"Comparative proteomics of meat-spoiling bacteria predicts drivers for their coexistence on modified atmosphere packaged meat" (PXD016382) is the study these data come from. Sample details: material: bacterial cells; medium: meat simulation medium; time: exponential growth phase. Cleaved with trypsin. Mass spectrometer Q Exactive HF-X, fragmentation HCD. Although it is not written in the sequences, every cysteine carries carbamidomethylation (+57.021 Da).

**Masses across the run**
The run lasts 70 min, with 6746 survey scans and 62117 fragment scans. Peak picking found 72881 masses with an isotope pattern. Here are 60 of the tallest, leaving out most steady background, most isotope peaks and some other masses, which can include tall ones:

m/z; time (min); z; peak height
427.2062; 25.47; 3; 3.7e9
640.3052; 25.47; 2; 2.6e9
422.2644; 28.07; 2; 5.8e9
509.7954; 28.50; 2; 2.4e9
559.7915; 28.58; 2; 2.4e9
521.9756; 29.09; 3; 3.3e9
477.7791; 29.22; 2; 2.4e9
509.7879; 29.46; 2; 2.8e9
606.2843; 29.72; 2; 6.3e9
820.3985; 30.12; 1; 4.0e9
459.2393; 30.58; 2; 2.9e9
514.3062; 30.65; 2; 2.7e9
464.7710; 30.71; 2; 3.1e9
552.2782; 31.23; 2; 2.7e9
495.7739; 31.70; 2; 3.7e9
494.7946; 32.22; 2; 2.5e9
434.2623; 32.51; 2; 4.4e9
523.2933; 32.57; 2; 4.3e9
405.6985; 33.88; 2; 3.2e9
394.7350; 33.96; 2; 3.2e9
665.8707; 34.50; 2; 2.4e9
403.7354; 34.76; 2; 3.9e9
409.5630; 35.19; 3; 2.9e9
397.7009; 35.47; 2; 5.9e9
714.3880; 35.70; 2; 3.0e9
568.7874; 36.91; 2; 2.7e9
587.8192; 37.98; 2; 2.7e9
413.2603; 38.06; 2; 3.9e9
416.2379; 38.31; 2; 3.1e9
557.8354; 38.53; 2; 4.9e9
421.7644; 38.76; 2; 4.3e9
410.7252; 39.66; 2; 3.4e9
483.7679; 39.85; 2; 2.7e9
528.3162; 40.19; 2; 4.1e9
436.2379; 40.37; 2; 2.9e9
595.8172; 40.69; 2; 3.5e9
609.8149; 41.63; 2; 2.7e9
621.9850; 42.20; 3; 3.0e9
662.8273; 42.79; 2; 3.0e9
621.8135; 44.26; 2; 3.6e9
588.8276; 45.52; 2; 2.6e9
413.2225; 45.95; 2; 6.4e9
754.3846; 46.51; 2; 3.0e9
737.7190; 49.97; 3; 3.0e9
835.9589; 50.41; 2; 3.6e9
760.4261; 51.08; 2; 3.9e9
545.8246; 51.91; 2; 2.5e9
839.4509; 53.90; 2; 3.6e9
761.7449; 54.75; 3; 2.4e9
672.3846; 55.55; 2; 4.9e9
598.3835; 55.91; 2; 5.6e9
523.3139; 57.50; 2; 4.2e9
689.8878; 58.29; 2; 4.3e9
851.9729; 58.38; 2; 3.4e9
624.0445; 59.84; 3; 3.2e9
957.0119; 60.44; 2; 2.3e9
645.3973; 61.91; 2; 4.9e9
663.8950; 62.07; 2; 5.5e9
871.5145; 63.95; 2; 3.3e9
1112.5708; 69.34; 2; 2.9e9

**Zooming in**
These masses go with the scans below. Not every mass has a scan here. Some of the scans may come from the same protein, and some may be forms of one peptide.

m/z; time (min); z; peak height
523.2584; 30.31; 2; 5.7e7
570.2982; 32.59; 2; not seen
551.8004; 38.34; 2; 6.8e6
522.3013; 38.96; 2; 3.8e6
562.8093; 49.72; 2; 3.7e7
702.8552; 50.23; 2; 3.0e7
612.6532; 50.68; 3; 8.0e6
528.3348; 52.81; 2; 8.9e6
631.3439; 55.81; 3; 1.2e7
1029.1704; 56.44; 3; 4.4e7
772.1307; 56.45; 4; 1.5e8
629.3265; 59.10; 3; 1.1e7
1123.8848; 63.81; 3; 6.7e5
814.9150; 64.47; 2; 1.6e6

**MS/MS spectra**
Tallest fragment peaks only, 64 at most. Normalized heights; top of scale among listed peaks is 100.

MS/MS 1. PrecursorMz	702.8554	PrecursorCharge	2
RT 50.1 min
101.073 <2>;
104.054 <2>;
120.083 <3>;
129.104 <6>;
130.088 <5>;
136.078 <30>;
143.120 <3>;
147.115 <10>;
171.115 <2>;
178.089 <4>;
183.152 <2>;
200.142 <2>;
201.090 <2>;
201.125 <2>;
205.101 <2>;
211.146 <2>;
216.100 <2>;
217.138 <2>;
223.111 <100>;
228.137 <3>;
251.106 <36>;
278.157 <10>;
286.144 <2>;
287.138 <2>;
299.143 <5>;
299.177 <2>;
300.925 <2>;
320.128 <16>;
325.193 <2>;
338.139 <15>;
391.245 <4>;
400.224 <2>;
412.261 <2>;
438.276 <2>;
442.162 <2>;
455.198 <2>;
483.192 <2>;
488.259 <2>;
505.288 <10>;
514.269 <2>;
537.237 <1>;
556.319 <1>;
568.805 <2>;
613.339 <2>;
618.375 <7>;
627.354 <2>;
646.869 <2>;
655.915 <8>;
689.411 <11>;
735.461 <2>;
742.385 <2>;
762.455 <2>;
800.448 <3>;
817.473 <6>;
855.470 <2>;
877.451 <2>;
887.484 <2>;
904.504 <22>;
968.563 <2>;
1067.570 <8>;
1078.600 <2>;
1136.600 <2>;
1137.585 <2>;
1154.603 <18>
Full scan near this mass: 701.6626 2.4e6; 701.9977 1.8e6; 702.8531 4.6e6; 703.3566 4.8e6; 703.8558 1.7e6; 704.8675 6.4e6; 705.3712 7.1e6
Fragment matches: {"147.12": "y1 +K", "278.16": "y2 +M", "391.25": "y3 +I", "505.29": "y4 +N", "618.38": "y5 +L", "689.41": "y6 +A", "817.47": "y7 +Q", "904.50": "y8 +S", "1067.57": "y9 +Y", "1154.60": "y10 +S", "251.11": "b2 +SY", "338.14": "b3 +S", "129.10": "y1-H2O", "130.09": "y1-NH3", "488.26": "y4-NH3", "800.45": "y7-NH3", "887.48": "y8-NH3", "1136.60": "y10-H2O", "1137.59": "y10-NH3", "568.81": "y10-H2O²⁺", "320.13": "b3-H2O", "483.19": "b4-H2O", "223.11": "a2", "200.14": "LN-CO internal", "216.10": "SQ internal", "228.14": "LN internal", "287.14": "SQA internal", "299.18": "ALN internal", "400.22": "SQAL internal", "412.26": "ALNI internal", "101.07": "Q immonium", "104.05": "M immonium", "136.08": "Y immonium"}
First choice: SYSYSQALNIMK (confidence 0.99)
Protein: DUF975 domain-containing protein (CKN69_12525, A0A2R8A1M5)
Apparently also in the isolation window: IPAGVLLEGPPGTGK [z=2] - b2 211.15, b5 438.28, y6 556.32, y7 613.34, y8 742.39, y9 855.47

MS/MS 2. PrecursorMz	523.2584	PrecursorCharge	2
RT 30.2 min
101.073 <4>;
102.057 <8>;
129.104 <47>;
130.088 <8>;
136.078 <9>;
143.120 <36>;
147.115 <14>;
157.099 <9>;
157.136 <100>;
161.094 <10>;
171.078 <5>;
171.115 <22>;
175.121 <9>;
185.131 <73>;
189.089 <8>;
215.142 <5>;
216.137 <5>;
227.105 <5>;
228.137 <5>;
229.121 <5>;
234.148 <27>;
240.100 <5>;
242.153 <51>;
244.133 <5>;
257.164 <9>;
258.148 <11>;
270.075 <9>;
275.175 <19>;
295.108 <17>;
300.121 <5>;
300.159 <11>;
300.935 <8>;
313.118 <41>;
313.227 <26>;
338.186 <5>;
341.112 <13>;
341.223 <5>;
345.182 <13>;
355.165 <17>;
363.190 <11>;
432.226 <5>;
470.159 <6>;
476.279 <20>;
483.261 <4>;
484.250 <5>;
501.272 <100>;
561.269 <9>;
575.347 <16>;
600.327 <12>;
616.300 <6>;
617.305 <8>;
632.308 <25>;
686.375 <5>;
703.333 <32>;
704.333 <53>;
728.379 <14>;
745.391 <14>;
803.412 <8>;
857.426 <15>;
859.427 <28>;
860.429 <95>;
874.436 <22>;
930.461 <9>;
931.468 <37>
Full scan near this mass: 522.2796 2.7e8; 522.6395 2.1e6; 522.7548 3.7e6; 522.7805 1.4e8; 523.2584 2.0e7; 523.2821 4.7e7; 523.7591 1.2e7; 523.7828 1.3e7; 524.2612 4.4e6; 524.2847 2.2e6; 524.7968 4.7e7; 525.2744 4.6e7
Fragment matches: {"175.12": "y1 +R", "338.19": "y2 +Y", "600.33": "y4 +VY", "728.38": "y5 +Q", "857.43": "y6 +E", "189.09": "b2 +TS", "171.08": "b2-H2O", "300.12": "b3-H2O", "161.09": "a2", "101.07": "Q immonium", "102.06": "E immonium", "136.08": "Y immonium"}
First choice: TSEQVYYR (confidence 0.90)
Protein: DUF975 domain-containing protein (CKN69_12525, A0A2R8A1M5)
Apparently also in the isolation window: LAGVSDPEQK [z=2] - y1 147.12, b2 185.13, b3 242.15, y2 275.18, b4 341.22, y4 501.27, y5 616.30, y6 703.33, y8 859.43, y9 930.46

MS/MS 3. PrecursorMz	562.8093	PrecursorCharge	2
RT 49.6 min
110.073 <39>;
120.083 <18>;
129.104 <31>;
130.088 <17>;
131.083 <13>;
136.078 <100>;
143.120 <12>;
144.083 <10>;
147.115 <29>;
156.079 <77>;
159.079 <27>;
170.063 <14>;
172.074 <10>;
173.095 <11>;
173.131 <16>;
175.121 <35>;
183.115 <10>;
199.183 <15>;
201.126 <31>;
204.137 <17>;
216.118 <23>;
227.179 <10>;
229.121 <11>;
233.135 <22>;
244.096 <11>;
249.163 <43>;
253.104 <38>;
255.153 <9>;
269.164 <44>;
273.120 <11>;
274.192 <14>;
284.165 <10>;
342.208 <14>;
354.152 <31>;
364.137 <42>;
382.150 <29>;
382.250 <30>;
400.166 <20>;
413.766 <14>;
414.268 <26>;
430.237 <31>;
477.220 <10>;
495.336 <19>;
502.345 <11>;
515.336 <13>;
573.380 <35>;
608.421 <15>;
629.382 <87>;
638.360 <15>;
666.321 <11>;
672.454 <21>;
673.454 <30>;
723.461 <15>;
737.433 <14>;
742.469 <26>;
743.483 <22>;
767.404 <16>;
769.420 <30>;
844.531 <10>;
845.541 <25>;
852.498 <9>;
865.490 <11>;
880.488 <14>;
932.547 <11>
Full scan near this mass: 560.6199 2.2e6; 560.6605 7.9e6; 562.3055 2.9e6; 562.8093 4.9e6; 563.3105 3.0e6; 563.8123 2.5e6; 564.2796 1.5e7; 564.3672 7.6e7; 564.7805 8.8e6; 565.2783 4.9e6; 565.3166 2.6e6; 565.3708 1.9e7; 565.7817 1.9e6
Fragment matches: {"156.08": "y1 +H", "269.16": "y2 +L", "382.25": "y3 +I", "495.34": "y4 +I", "608.42": "y5 +L", "852.50": "y7 +ED", "159.08": "b2 +TG", "273.12": "b3 +N", "131.08": "a2", "110.07": "H immonium"}
First choice: TGNEDLIILH (confidence 0.99)
Protein: Ornithine carbamoyltransferase (argF, A0AAW8R9Z6)

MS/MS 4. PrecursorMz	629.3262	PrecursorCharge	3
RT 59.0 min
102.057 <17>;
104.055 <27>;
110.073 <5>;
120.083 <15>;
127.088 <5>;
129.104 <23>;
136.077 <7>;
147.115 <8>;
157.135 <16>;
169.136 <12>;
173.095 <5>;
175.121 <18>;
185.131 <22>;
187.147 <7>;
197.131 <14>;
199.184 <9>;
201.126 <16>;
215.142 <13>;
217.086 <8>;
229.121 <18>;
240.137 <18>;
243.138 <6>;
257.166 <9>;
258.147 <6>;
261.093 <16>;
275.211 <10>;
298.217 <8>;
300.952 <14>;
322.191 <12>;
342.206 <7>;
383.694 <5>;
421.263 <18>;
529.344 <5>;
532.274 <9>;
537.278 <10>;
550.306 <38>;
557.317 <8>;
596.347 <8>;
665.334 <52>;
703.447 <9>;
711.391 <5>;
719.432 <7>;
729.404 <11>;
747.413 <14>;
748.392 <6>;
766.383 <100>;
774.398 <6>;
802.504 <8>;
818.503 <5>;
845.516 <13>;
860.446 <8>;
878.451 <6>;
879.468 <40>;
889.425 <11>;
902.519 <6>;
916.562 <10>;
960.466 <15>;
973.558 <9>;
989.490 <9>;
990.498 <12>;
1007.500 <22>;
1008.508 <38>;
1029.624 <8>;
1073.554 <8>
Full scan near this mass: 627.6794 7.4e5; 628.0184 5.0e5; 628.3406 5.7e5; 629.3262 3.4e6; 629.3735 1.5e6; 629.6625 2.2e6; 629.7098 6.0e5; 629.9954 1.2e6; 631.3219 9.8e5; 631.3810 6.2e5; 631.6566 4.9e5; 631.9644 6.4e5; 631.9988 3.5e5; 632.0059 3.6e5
Fragment matches: {"175.12": "y1 +R", "322.19": "y2 +F", "421.26": "y3 +V", "550.31": "y4 +E", "665.33": "y5 +D", "766.38": "y6 +T", "383.69": "y6²⁺", "879.47": "y7 +I", "1008.51": "y8 +E", "258.15": "b2 +EK", "747.41": "b7", "878.45": "b8 +M", "1007.50": "b9 +E", "990.50": "y8-H2O", "240.14": "b2-H2O", "557.32": "b5-H2O", "729.40": "b7-H2O", "860.45": "b8-H2O", "989.49": "b9-H2O", "102.06": "a1", "173.10": "TA internal", "187.15": "IT-CO internal", "197.13": "IT-H2O internal", "201.13": "EV-CO internal", "215.14": "IT internal", "217.09": "TD internal", "229.12": "EV internal", "243.14": "EI internal", "261.09": "ME internal", "104.06": "M immonium", "120.08": "F immonium"}
First choice: EKFGITAMEITDEVFR (confidence 0.99)
Protein: Ornithine carbamoyltransferase (argF, A0AAW8R9Z6)

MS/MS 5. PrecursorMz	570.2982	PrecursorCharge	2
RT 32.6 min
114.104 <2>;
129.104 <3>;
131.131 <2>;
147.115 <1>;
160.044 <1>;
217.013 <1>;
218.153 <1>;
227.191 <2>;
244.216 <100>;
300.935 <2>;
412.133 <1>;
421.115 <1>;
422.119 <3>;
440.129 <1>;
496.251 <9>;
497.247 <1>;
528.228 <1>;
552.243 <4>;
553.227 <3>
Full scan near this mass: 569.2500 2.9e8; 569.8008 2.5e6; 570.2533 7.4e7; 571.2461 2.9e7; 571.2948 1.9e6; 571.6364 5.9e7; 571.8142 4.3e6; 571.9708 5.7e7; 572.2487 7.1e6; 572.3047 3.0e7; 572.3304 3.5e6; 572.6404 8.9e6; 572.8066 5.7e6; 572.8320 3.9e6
Fragment matches: {"147.12": "y1 +K", "218.15": "y2 +A", "129.10": "y1-H2O"}
First choice: KDSFTLNDAK isolated at M+1 (confidence 0.45)
Protein: Knr4/Smi1-like domain-containing protein (CKN69_08950, A0A7Z8CY14), if the peptide is right

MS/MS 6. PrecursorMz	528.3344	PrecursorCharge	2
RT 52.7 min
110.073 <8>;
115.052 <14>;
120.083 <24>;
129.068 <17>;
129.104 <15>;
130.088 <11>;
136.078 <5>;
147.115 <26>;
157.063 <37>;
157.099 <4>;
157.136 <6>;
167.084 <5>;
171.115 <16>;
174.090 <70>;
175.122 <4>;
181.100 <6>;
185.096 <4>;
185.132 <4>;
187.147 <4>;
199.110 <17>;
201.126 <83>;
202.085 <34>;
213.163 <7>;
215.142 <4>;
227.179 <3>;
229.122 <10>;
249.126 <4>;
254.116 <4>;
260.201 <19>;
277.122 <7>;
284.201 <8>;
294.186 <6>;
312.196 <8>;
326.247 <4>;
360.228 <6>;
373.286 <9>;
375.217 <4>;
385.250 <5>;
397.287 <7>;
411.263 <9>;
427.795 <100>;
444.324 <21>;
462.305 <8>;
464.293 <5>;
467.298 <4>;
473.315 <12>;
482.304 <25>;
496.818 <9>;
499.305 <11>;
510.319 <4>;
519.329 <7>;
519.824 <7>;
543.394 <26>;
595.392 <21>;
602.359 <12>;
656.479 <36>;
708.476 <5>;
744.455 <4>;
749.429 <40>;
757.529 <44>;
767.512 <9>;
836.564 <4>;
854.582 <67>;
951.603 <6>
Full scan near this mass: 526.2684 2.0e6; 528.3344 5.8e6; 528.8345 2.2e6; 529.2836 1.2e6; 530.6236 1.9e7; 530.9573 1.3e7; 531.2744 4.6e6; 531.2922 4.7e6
Fragment matches: {"147.12": "y1 +K", "260.20": "y2 +L", "373.29": "y3 +I", "444.32": "y4 +A", "543.39": "y5 +V", "656.48": "y6 +L", "757.53": "y7 +T", "854.58": "y8 +P", "427.80": "y8²⁺", "202.09": "b2 +NS", "129.10": "y1-H2O", "130.09": "y1-NH3", "836.56": "y8-H2O", "462.31": "y9-H2O²⁺", "174.09": "a2", "519.33": "prec-H2O²⁺", "519.82": "prec-NH3²⁺", "157.10": "SP-CO internal", "157.14": "AI-CO internal", "167.08": "SP-H2O internal", "171.12": "VA internal", "181.10": "PT-H2O internal", "185.10": "SP internal", "185.13": "AI internal", "187.15": "TL-CO internal", "199.11": "PT internal", "213.16": "LV internal", "215.14": "TL internal", "227.18": "IL internal", "284.20": "LVA internal", "294.19": "PTL-H2O internal", "312.20": "PTL internal", "385.25": "TLVA internal", "397.29": "LVAI internal", "411.26": "PTLV internal", "482.30": "PTLVA internal", "595.39": "PTLVAI internal"}
First choice: NSPTLVAILK (confidence 0.99)
Protein: Knr4/Smi1-like domain-containing protein (CKN69_08950, A0A7Z8CY14)

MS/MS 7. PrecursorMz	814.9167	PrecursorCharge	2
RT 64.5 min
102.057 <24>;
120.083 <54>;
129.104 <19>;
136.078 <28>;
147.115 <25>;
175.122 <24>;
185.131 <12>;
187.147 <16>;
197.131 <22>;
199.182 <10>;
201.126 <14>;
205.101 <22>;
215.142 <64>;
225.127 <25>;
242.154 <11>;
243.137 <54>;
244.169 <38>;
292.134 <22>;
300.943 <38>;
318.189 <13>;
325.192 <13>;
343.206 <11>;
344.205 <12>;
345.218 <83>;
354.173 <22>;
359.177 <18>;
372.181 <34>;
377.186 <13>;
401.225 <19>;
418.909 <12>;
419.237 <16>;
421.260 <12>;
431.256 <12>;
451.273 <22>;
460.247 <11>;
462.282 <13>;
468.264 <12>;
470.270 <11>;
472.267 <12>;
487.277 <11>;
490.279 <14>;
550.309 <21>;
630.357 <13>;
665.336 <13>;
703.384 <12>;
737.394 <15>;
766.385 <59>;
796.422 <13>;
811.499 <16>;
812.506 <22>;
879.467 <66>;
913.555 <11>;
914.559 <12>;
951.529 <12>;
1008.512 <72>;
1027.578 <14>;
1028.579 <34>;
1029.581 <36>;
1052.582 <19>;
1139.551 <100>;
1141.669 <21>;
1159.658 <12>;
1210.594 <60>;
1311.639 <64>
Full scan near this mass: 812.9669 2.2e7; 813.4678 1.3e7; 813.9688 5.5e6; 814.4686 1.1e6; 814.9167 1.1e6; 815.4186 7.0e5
Against scan 4, the neutral mass is about 257.14 Da lighter. Recurring here: scan 4's y1, y3, y4, y5, y6, y7 and y8. Shifted by that mass: scan 4's b7 to 490.28 (b5 here).
Fragment matches: {"175.12": "y1 +R", "421.26": "y3 +VF", "550.31": "y4 +E", "665.34": "y5 +D", "766.39": "y6 +T", "879.47": "y7 +I", "1008.51": "y8 +E", "1139.55": "y9 +M", "1210.59": "y10 +A", "1311.64": "y11 +T", "205.10": "b2 +FG", "318.19": "b3 +I", "419.24": "b4 +T", "490.28": "b5 +A", "401.23": "b4-H2O", "472.27": "b5-H2O", "102.06": "E immonium", "120.08": "F immonium"}
First choice: FGITAMEITDEVFR (confidence 0.99)
Protein: Ornithine carbamoyltransferase (argF, A0AAW8R9Z6)

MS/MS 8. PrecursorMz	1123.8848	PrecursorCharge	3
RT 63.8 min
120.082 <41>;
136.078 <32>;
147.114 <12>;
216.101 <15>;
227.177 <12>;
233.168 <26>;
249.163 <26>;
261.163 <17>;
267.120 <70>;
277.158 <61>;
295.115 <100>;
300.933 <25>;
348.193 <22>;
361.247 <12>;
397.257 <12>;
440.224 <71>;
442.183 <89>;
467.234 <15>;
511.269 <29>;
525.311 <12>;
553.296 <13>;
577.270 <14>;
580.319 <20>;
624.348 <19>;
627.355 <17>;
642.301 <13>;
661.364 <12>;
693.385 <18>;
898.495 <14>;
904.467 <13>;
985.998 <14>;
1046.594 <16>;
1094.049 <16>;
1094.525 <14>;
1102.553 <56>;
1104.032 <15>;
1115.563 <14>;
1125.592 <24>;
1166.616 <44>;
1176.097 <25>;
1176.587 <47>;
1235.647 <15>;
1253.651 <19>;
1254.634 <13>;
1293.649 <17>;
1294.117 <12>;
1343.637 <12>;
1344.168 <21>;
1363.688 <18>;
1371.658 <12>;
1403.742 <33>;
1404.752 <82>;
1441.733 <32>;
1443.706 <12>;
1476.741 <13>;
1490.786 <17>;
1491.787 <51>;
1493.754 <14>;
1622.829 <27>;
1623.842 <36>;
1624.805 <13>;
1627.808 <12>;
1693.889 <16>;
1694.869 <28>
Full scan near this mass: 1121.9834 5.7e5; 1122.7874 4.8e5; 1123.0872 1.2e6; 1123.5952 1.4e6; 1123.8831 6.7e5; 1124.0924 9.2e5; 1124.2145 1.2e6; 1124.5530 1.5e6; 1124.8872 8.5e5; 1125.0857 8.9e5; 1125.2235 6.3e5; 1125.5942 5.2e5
Fragment matches: {"147.11": "y1 +K", "361.25": "y3 +TI", "661.36": "y5 +HY", "1166.62": "y9", "1253.65": "y10 +S", "1441.73": "y12 +ST", "1627.81": "y14 +SV", "1102.55": "y19²⁺", "1176.10": "y20²⁺ +F", "1343.64": "y23²⁺ +TSF", "295.12": "b2 +MY", "442.18": "b3 +F", "904.47": "y7-H2O", "1235.65": "y10-H2O", "1094.05": "y19-NH3²⁺", "267.12": "a2", "577.27": "PTTNY internal", "120.08": "F immonium", "136.08": "Y immonium"}
First choice: MYFIETSFFPTTNYSVSTSPFFNHYTIK (confidence 0.90)
Protein: Knr4/Smi1-like domain-containing protein (CKN69_08950, A0A7Z8CY14)
Apparently also in the isolation window: IYYLAMSPNFFGTITEHLK [z=2] - b2 277.16, y3 397.26, b3 440.22, b5 624.35, y5 627.36, y12 1403.74, y13 1490.79

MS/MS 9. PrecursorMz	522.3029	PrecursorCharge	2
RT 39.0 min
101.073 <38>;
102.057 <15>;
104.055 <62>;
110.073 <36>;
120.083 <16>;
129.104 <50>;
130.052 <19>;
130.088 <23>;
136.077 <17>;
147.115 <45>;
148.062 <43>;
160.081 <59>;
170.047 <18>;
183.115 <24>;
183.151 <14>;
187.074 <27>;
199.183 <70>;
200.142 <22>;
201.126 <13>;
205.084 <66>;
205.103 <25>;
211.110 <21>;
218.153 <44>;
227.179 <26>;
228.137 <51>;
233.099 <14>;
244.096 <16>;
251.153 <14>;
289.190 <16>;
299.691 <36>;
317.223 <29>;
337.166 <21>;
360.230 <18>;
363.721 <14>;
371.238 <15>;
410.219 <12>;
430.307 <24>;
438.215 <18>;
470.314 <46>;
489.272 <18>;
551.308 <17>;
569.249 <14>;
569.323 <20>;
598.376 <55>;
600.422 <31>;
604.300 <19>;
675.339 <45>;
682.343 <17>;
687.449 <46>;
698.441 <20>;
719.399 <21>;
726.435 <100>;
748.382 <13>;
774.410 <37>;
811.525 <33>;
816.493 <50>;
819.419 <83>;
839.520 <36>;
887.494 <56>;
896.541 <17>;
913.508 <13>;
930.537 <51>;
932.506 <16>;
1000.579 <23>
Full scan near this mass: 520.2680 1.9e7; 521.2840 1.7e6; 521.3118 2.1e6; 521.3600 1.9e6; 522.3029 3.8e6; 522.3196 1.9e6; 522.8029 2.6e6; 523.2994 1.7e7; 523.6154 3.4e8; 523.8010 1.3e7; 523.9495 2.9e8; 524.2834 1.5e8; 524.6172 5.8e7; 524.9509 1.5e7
Fragment matches: {"148.06": "y1 +E", "205.08": "y2 +G", "774.41": "y7", "887.49": "y8 +L", "470.31": "b4", "598.38": "b5 +Q", "299.69": "b5²⁺", "726.44": "b6 +Q", "363.72": "b6²⁺", "839.52": "b7 +L", "896.54": "b8 +G", "130.05": "y1-H2O", "187.07": "y2-H2O", "698.44": "a6", "811.53": "a7", "101.07": "Q immonium", "102.06": "E immonium"}
First choice: RLTVQQLGE (confidence 0.99)
Protein: DUF975 domain-containing protein (CKN69_12525, A0A2R8A1M5)
Apparently also in the isolation window: INESGIIVAK [z=2] - y1 147.12, y2 218.15, b2 228.14, y3 317.22, y4 430.31, y7 687.45, y8 816.49, y9 930.54

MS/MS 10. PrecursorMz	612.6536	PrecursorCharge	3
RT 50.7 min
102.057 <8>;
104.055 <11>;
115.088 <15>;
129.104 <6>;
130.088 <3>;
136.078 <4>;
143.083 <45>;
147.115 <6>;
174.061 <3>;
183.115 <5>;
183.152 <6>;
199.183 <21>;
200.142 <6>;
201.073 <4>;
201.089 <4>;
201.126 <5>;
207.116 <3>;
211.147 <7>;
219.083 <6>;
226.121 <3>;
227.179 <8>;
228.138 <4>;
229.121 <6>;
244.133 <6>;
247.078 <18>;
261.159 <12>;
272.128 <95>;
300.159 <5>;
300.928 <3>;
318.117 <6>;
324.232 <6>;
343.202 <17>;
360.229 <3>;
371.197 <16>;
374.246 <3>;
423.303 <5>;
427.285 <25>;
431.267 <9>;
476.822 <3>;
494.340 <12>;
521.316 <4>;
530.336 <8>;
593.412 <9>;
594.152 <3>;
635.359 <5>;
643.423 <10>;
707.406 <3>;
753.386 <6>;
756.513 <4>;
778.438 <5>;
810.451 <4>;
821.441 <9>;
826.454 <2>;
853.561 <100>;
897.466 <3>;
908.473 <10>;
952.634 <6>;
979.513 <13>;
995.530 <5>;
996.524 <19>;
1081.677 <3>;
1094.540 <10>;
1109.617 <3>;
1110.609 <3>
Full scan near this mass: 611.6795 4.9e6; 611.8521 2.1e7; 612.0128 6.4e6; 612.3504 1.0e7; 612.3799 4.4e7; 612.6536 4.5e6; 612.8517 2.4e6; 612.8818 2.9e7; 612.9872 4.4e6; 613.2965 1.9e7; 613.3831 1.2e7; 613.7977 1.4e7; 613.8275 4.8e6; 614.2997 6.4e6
Fragment matches: {"147.12": "y1 +K", "753.39": "y7", "826.45": "b7", "129.10": "y1-H2O", "130.09": "y1-NH3", "207.12": "a2", "136.08": "Y immonium"}
First choice: AYLHLLDEQN[Deamidated]GGYLTK (confidence 0.35)
Protein: Knr4/Smi1-like domain-containing protein (CKN69_08950, A0A7Z8CY14), if the peptide is right

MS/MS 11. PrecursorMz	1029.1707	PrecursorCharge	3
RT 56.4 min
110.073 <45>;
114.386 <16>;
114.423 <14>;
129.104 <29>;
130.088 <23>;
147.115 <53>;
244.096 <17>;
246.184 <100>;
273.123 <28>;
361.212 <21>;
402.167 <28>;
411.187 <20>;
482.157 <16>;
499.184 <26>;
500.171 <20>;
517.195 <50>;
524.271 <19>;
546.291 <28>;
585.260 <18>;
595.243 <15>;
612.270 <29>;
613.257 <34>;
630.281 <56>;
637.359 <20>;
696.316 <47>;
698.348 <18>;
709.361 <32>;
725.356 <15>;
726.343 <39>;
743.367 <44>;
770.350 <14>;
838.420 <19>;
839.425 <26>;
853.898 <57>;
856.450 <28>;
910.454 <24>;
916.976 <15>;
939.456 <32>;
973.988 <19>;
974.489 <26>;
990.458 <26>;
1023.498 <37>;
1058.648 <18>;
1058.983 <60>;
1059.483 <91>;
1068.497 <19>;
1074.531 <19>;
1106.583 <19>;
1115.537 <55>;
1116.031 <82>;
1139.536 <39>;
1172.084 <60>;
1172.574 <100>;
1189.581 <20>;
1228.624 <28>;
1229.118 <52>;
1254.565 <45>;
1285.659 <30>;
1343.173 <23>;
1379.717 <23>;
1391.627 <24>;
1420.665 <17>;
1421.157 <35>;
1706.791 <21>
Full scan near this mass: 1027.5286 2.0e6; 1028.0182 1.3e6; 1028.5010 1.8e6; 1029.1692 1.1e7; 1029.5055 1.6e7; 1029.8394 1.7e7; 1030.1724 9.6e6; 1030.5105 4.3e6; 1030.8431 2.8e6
Fragment matches: {"147.12": "y1 +K", "246.18": "y2 +V", "361.21": "y3 +D", "546.29": "y5 +GQ", "709.36": "y6 +Y", "939.46": "y8 +TE", "1068.50": "y9 +E", "1139.54": "y10 +A", "1254.57": "y11 +D", "1391.63": "y12 +H", "696.32": "y12²⁺", "1706.79": "y15 +PAF", "853.90": "y15²⁺", "990.46": "y17²⁺ +CL", "1058.98": "y18²⁺ +H", "1115.54": "y19²⁺ +L", "1228.62": "y21²⁺ +II", "273.12": "b3 +TGN", "402.17": "b4 +E", "517.20": "b5 +D", "630.28": "b6 +L", "743.37": "b7 +I", "856.45": "b8 +I", "1379.72": "b12", "973.99": "b17²⁺", "1420.67": "b25²⁺", "129.10": "y1-H2O", "130.09": "y1-NH3", "499.18": "b5-H2O", "500.17": "b5-NH3", "612.27": "b6-H2O", "613.26": "b6-NH3", "725.36": "b7-H2O", "726.34": "b7-NH3", "839.43": "b8-NH3", "1116.03": "b20-NH3²⁺", "1023.50": "prec-NH3³⁺", "244.10": "NE internal", "411.19": "LHC internal", "524.27": "ILHC internal", "110.07": "H immonium", "974.49": "b17²⁺ iso1", "1059.48": "y18²⁺ iso1", "1229.12": "y21²⁺ iso1", "1421.16": "b25²⁺ iso1"}
First choice: TGNEDLIILHCLPAFHDAETEYGQDVK (confidence 0.99)
Protein: Ornithine carbamoyltransferase (argF, A0AAW8R9Z6)

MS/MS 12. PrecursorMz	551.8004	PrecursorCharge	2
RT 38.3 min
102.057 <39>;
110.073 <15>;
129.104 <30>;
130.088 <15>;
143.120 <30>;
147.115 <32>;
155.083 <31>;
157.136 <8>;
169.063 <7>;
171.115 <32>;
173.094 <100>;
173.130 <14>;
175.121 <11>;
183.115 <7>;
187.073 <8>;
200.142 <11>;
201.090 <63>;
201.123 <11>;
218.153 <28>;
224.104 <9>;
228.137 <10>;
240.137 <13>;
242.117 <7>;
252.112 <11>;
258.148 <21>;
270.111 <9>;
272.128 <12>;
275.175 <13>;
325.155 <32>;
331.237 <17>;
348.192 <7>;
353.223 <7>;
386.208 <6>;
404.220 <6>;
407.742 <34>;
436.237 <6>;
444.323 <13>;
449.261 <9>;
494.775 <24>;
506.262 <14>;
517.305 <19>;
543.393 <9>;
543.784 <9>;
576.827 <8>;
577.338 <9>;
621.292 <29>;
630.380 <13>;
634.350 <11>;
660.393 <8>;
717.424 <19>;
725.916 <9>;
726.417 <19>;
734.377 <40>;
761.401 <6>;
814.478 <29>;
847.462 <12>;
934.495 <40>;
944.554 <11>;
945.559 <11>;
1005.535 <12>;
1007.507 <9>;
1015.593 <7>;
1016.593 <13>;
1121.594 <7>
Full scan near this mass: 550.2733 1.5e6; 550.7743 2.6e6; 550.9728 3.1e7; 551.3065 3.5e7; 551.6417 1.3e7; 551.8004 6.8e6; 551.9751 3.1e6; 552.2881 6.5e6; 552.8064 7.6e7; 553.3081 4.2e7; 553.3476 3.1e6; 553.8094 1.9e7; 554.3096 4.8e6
Fragment matches: {"147.12": "y1 +K", "275.18": "y2 +Q", "404.22": "y3 +E", "517.31": "y4 +L", "717.42": "y6 +SI", "814.48": "y7 +P", "407.74": "y7²⁺", "187.07": "b2 +EG", "129.10": "y1-H2O", "130.09": "y1-NH3", "258.15": "y2-NH3", "386.21": "y3-H2O", "449.26": "y8-H2O²⁺", "169.06": "b2-H2O", "270.11": "b3-H2O", "102.06": "a1"}
First choice: EGTPSILEQK isolated at M+1 (confidence 0.99)
Protein: Knr4/Smi1-like domain-containing protein (CKN69_08950, A0A7Z8CY14)

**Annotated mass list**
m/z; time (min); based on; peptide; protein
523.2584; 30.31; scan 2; TSEQVYYR; DUF975 domain-containing protein (A0A2R8A1M5)
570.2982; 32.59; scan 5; KDSFTLNDAK isolated at M+1 (only a guess); Knr4/Smi1-like domain-containing protein (A0A7Z8CY14), if the peptide is right
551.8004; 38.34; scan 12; EGTPSILEQK isolated at M+1; Knr4/Smi1-like domain-containing protein (A0A7Z8CY14)
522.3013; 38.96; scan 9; RLTVQQLGE; DUF975 domain-containing protein (A0A2R8A1M5)
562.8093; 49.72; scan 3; TGNEDLIILH; argF
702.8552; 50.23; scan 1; SYSYSQALNIMK; DUF975 domain-containing protein (A0A2R8A1M5)
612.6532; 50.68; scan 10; AYLHLLDEQN[Deamidated]GGYLTK (only a guess); Knr4/Smi1-like domain-containing protein (A0A7Z8CY14), if the peptide is right
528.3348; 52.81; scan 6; NSPTLVAILK; Knr4/Smi1-like domain-containing protein (A0A7Z8CY14)
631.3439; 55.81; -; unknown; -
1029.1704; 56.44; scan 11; TGNEDLIILHCLPAFHDAETEYGQDVK; argF
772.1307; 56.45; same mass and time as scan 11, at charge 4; TGNEDLIILHCLPAFHDAETEYGQDVK; argF
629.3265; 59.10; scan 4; EKFGITAMEITDEVFR; argF
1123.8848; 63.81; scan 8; MYFIETSFFPTTNYSVSTSPFFNHYTIK; Knr4/Smi1-like domain-containing protein (A0A7Z8CY14)
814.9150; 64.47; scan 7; FGITAMEITDEVFR; argF

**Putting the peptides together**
- Scans 1, 2 and 9: 3 peptides of DUF975 domain-containing protein (CKN69_12525, A0A2R8A1M5). These scans cover residues 152-163 and 252-268 of its 268 residues.
- Scans 3, 4, 7 and 11: 4 peptides of Ornithine carbamoyltransferase (argF, A0AAW8R9Z6). These scans cover residues 263-305 of its 338 residues.
- Scans 6, 8 and 12: 3 peptides of Knr4/Smi1-like domain-containing protein (CKN69_08950, A0A7Z8CY14). These scans cover residues 1-28, 75-84 and 245-254 of its 259 residues. Scans 5 and 10 may belong here too.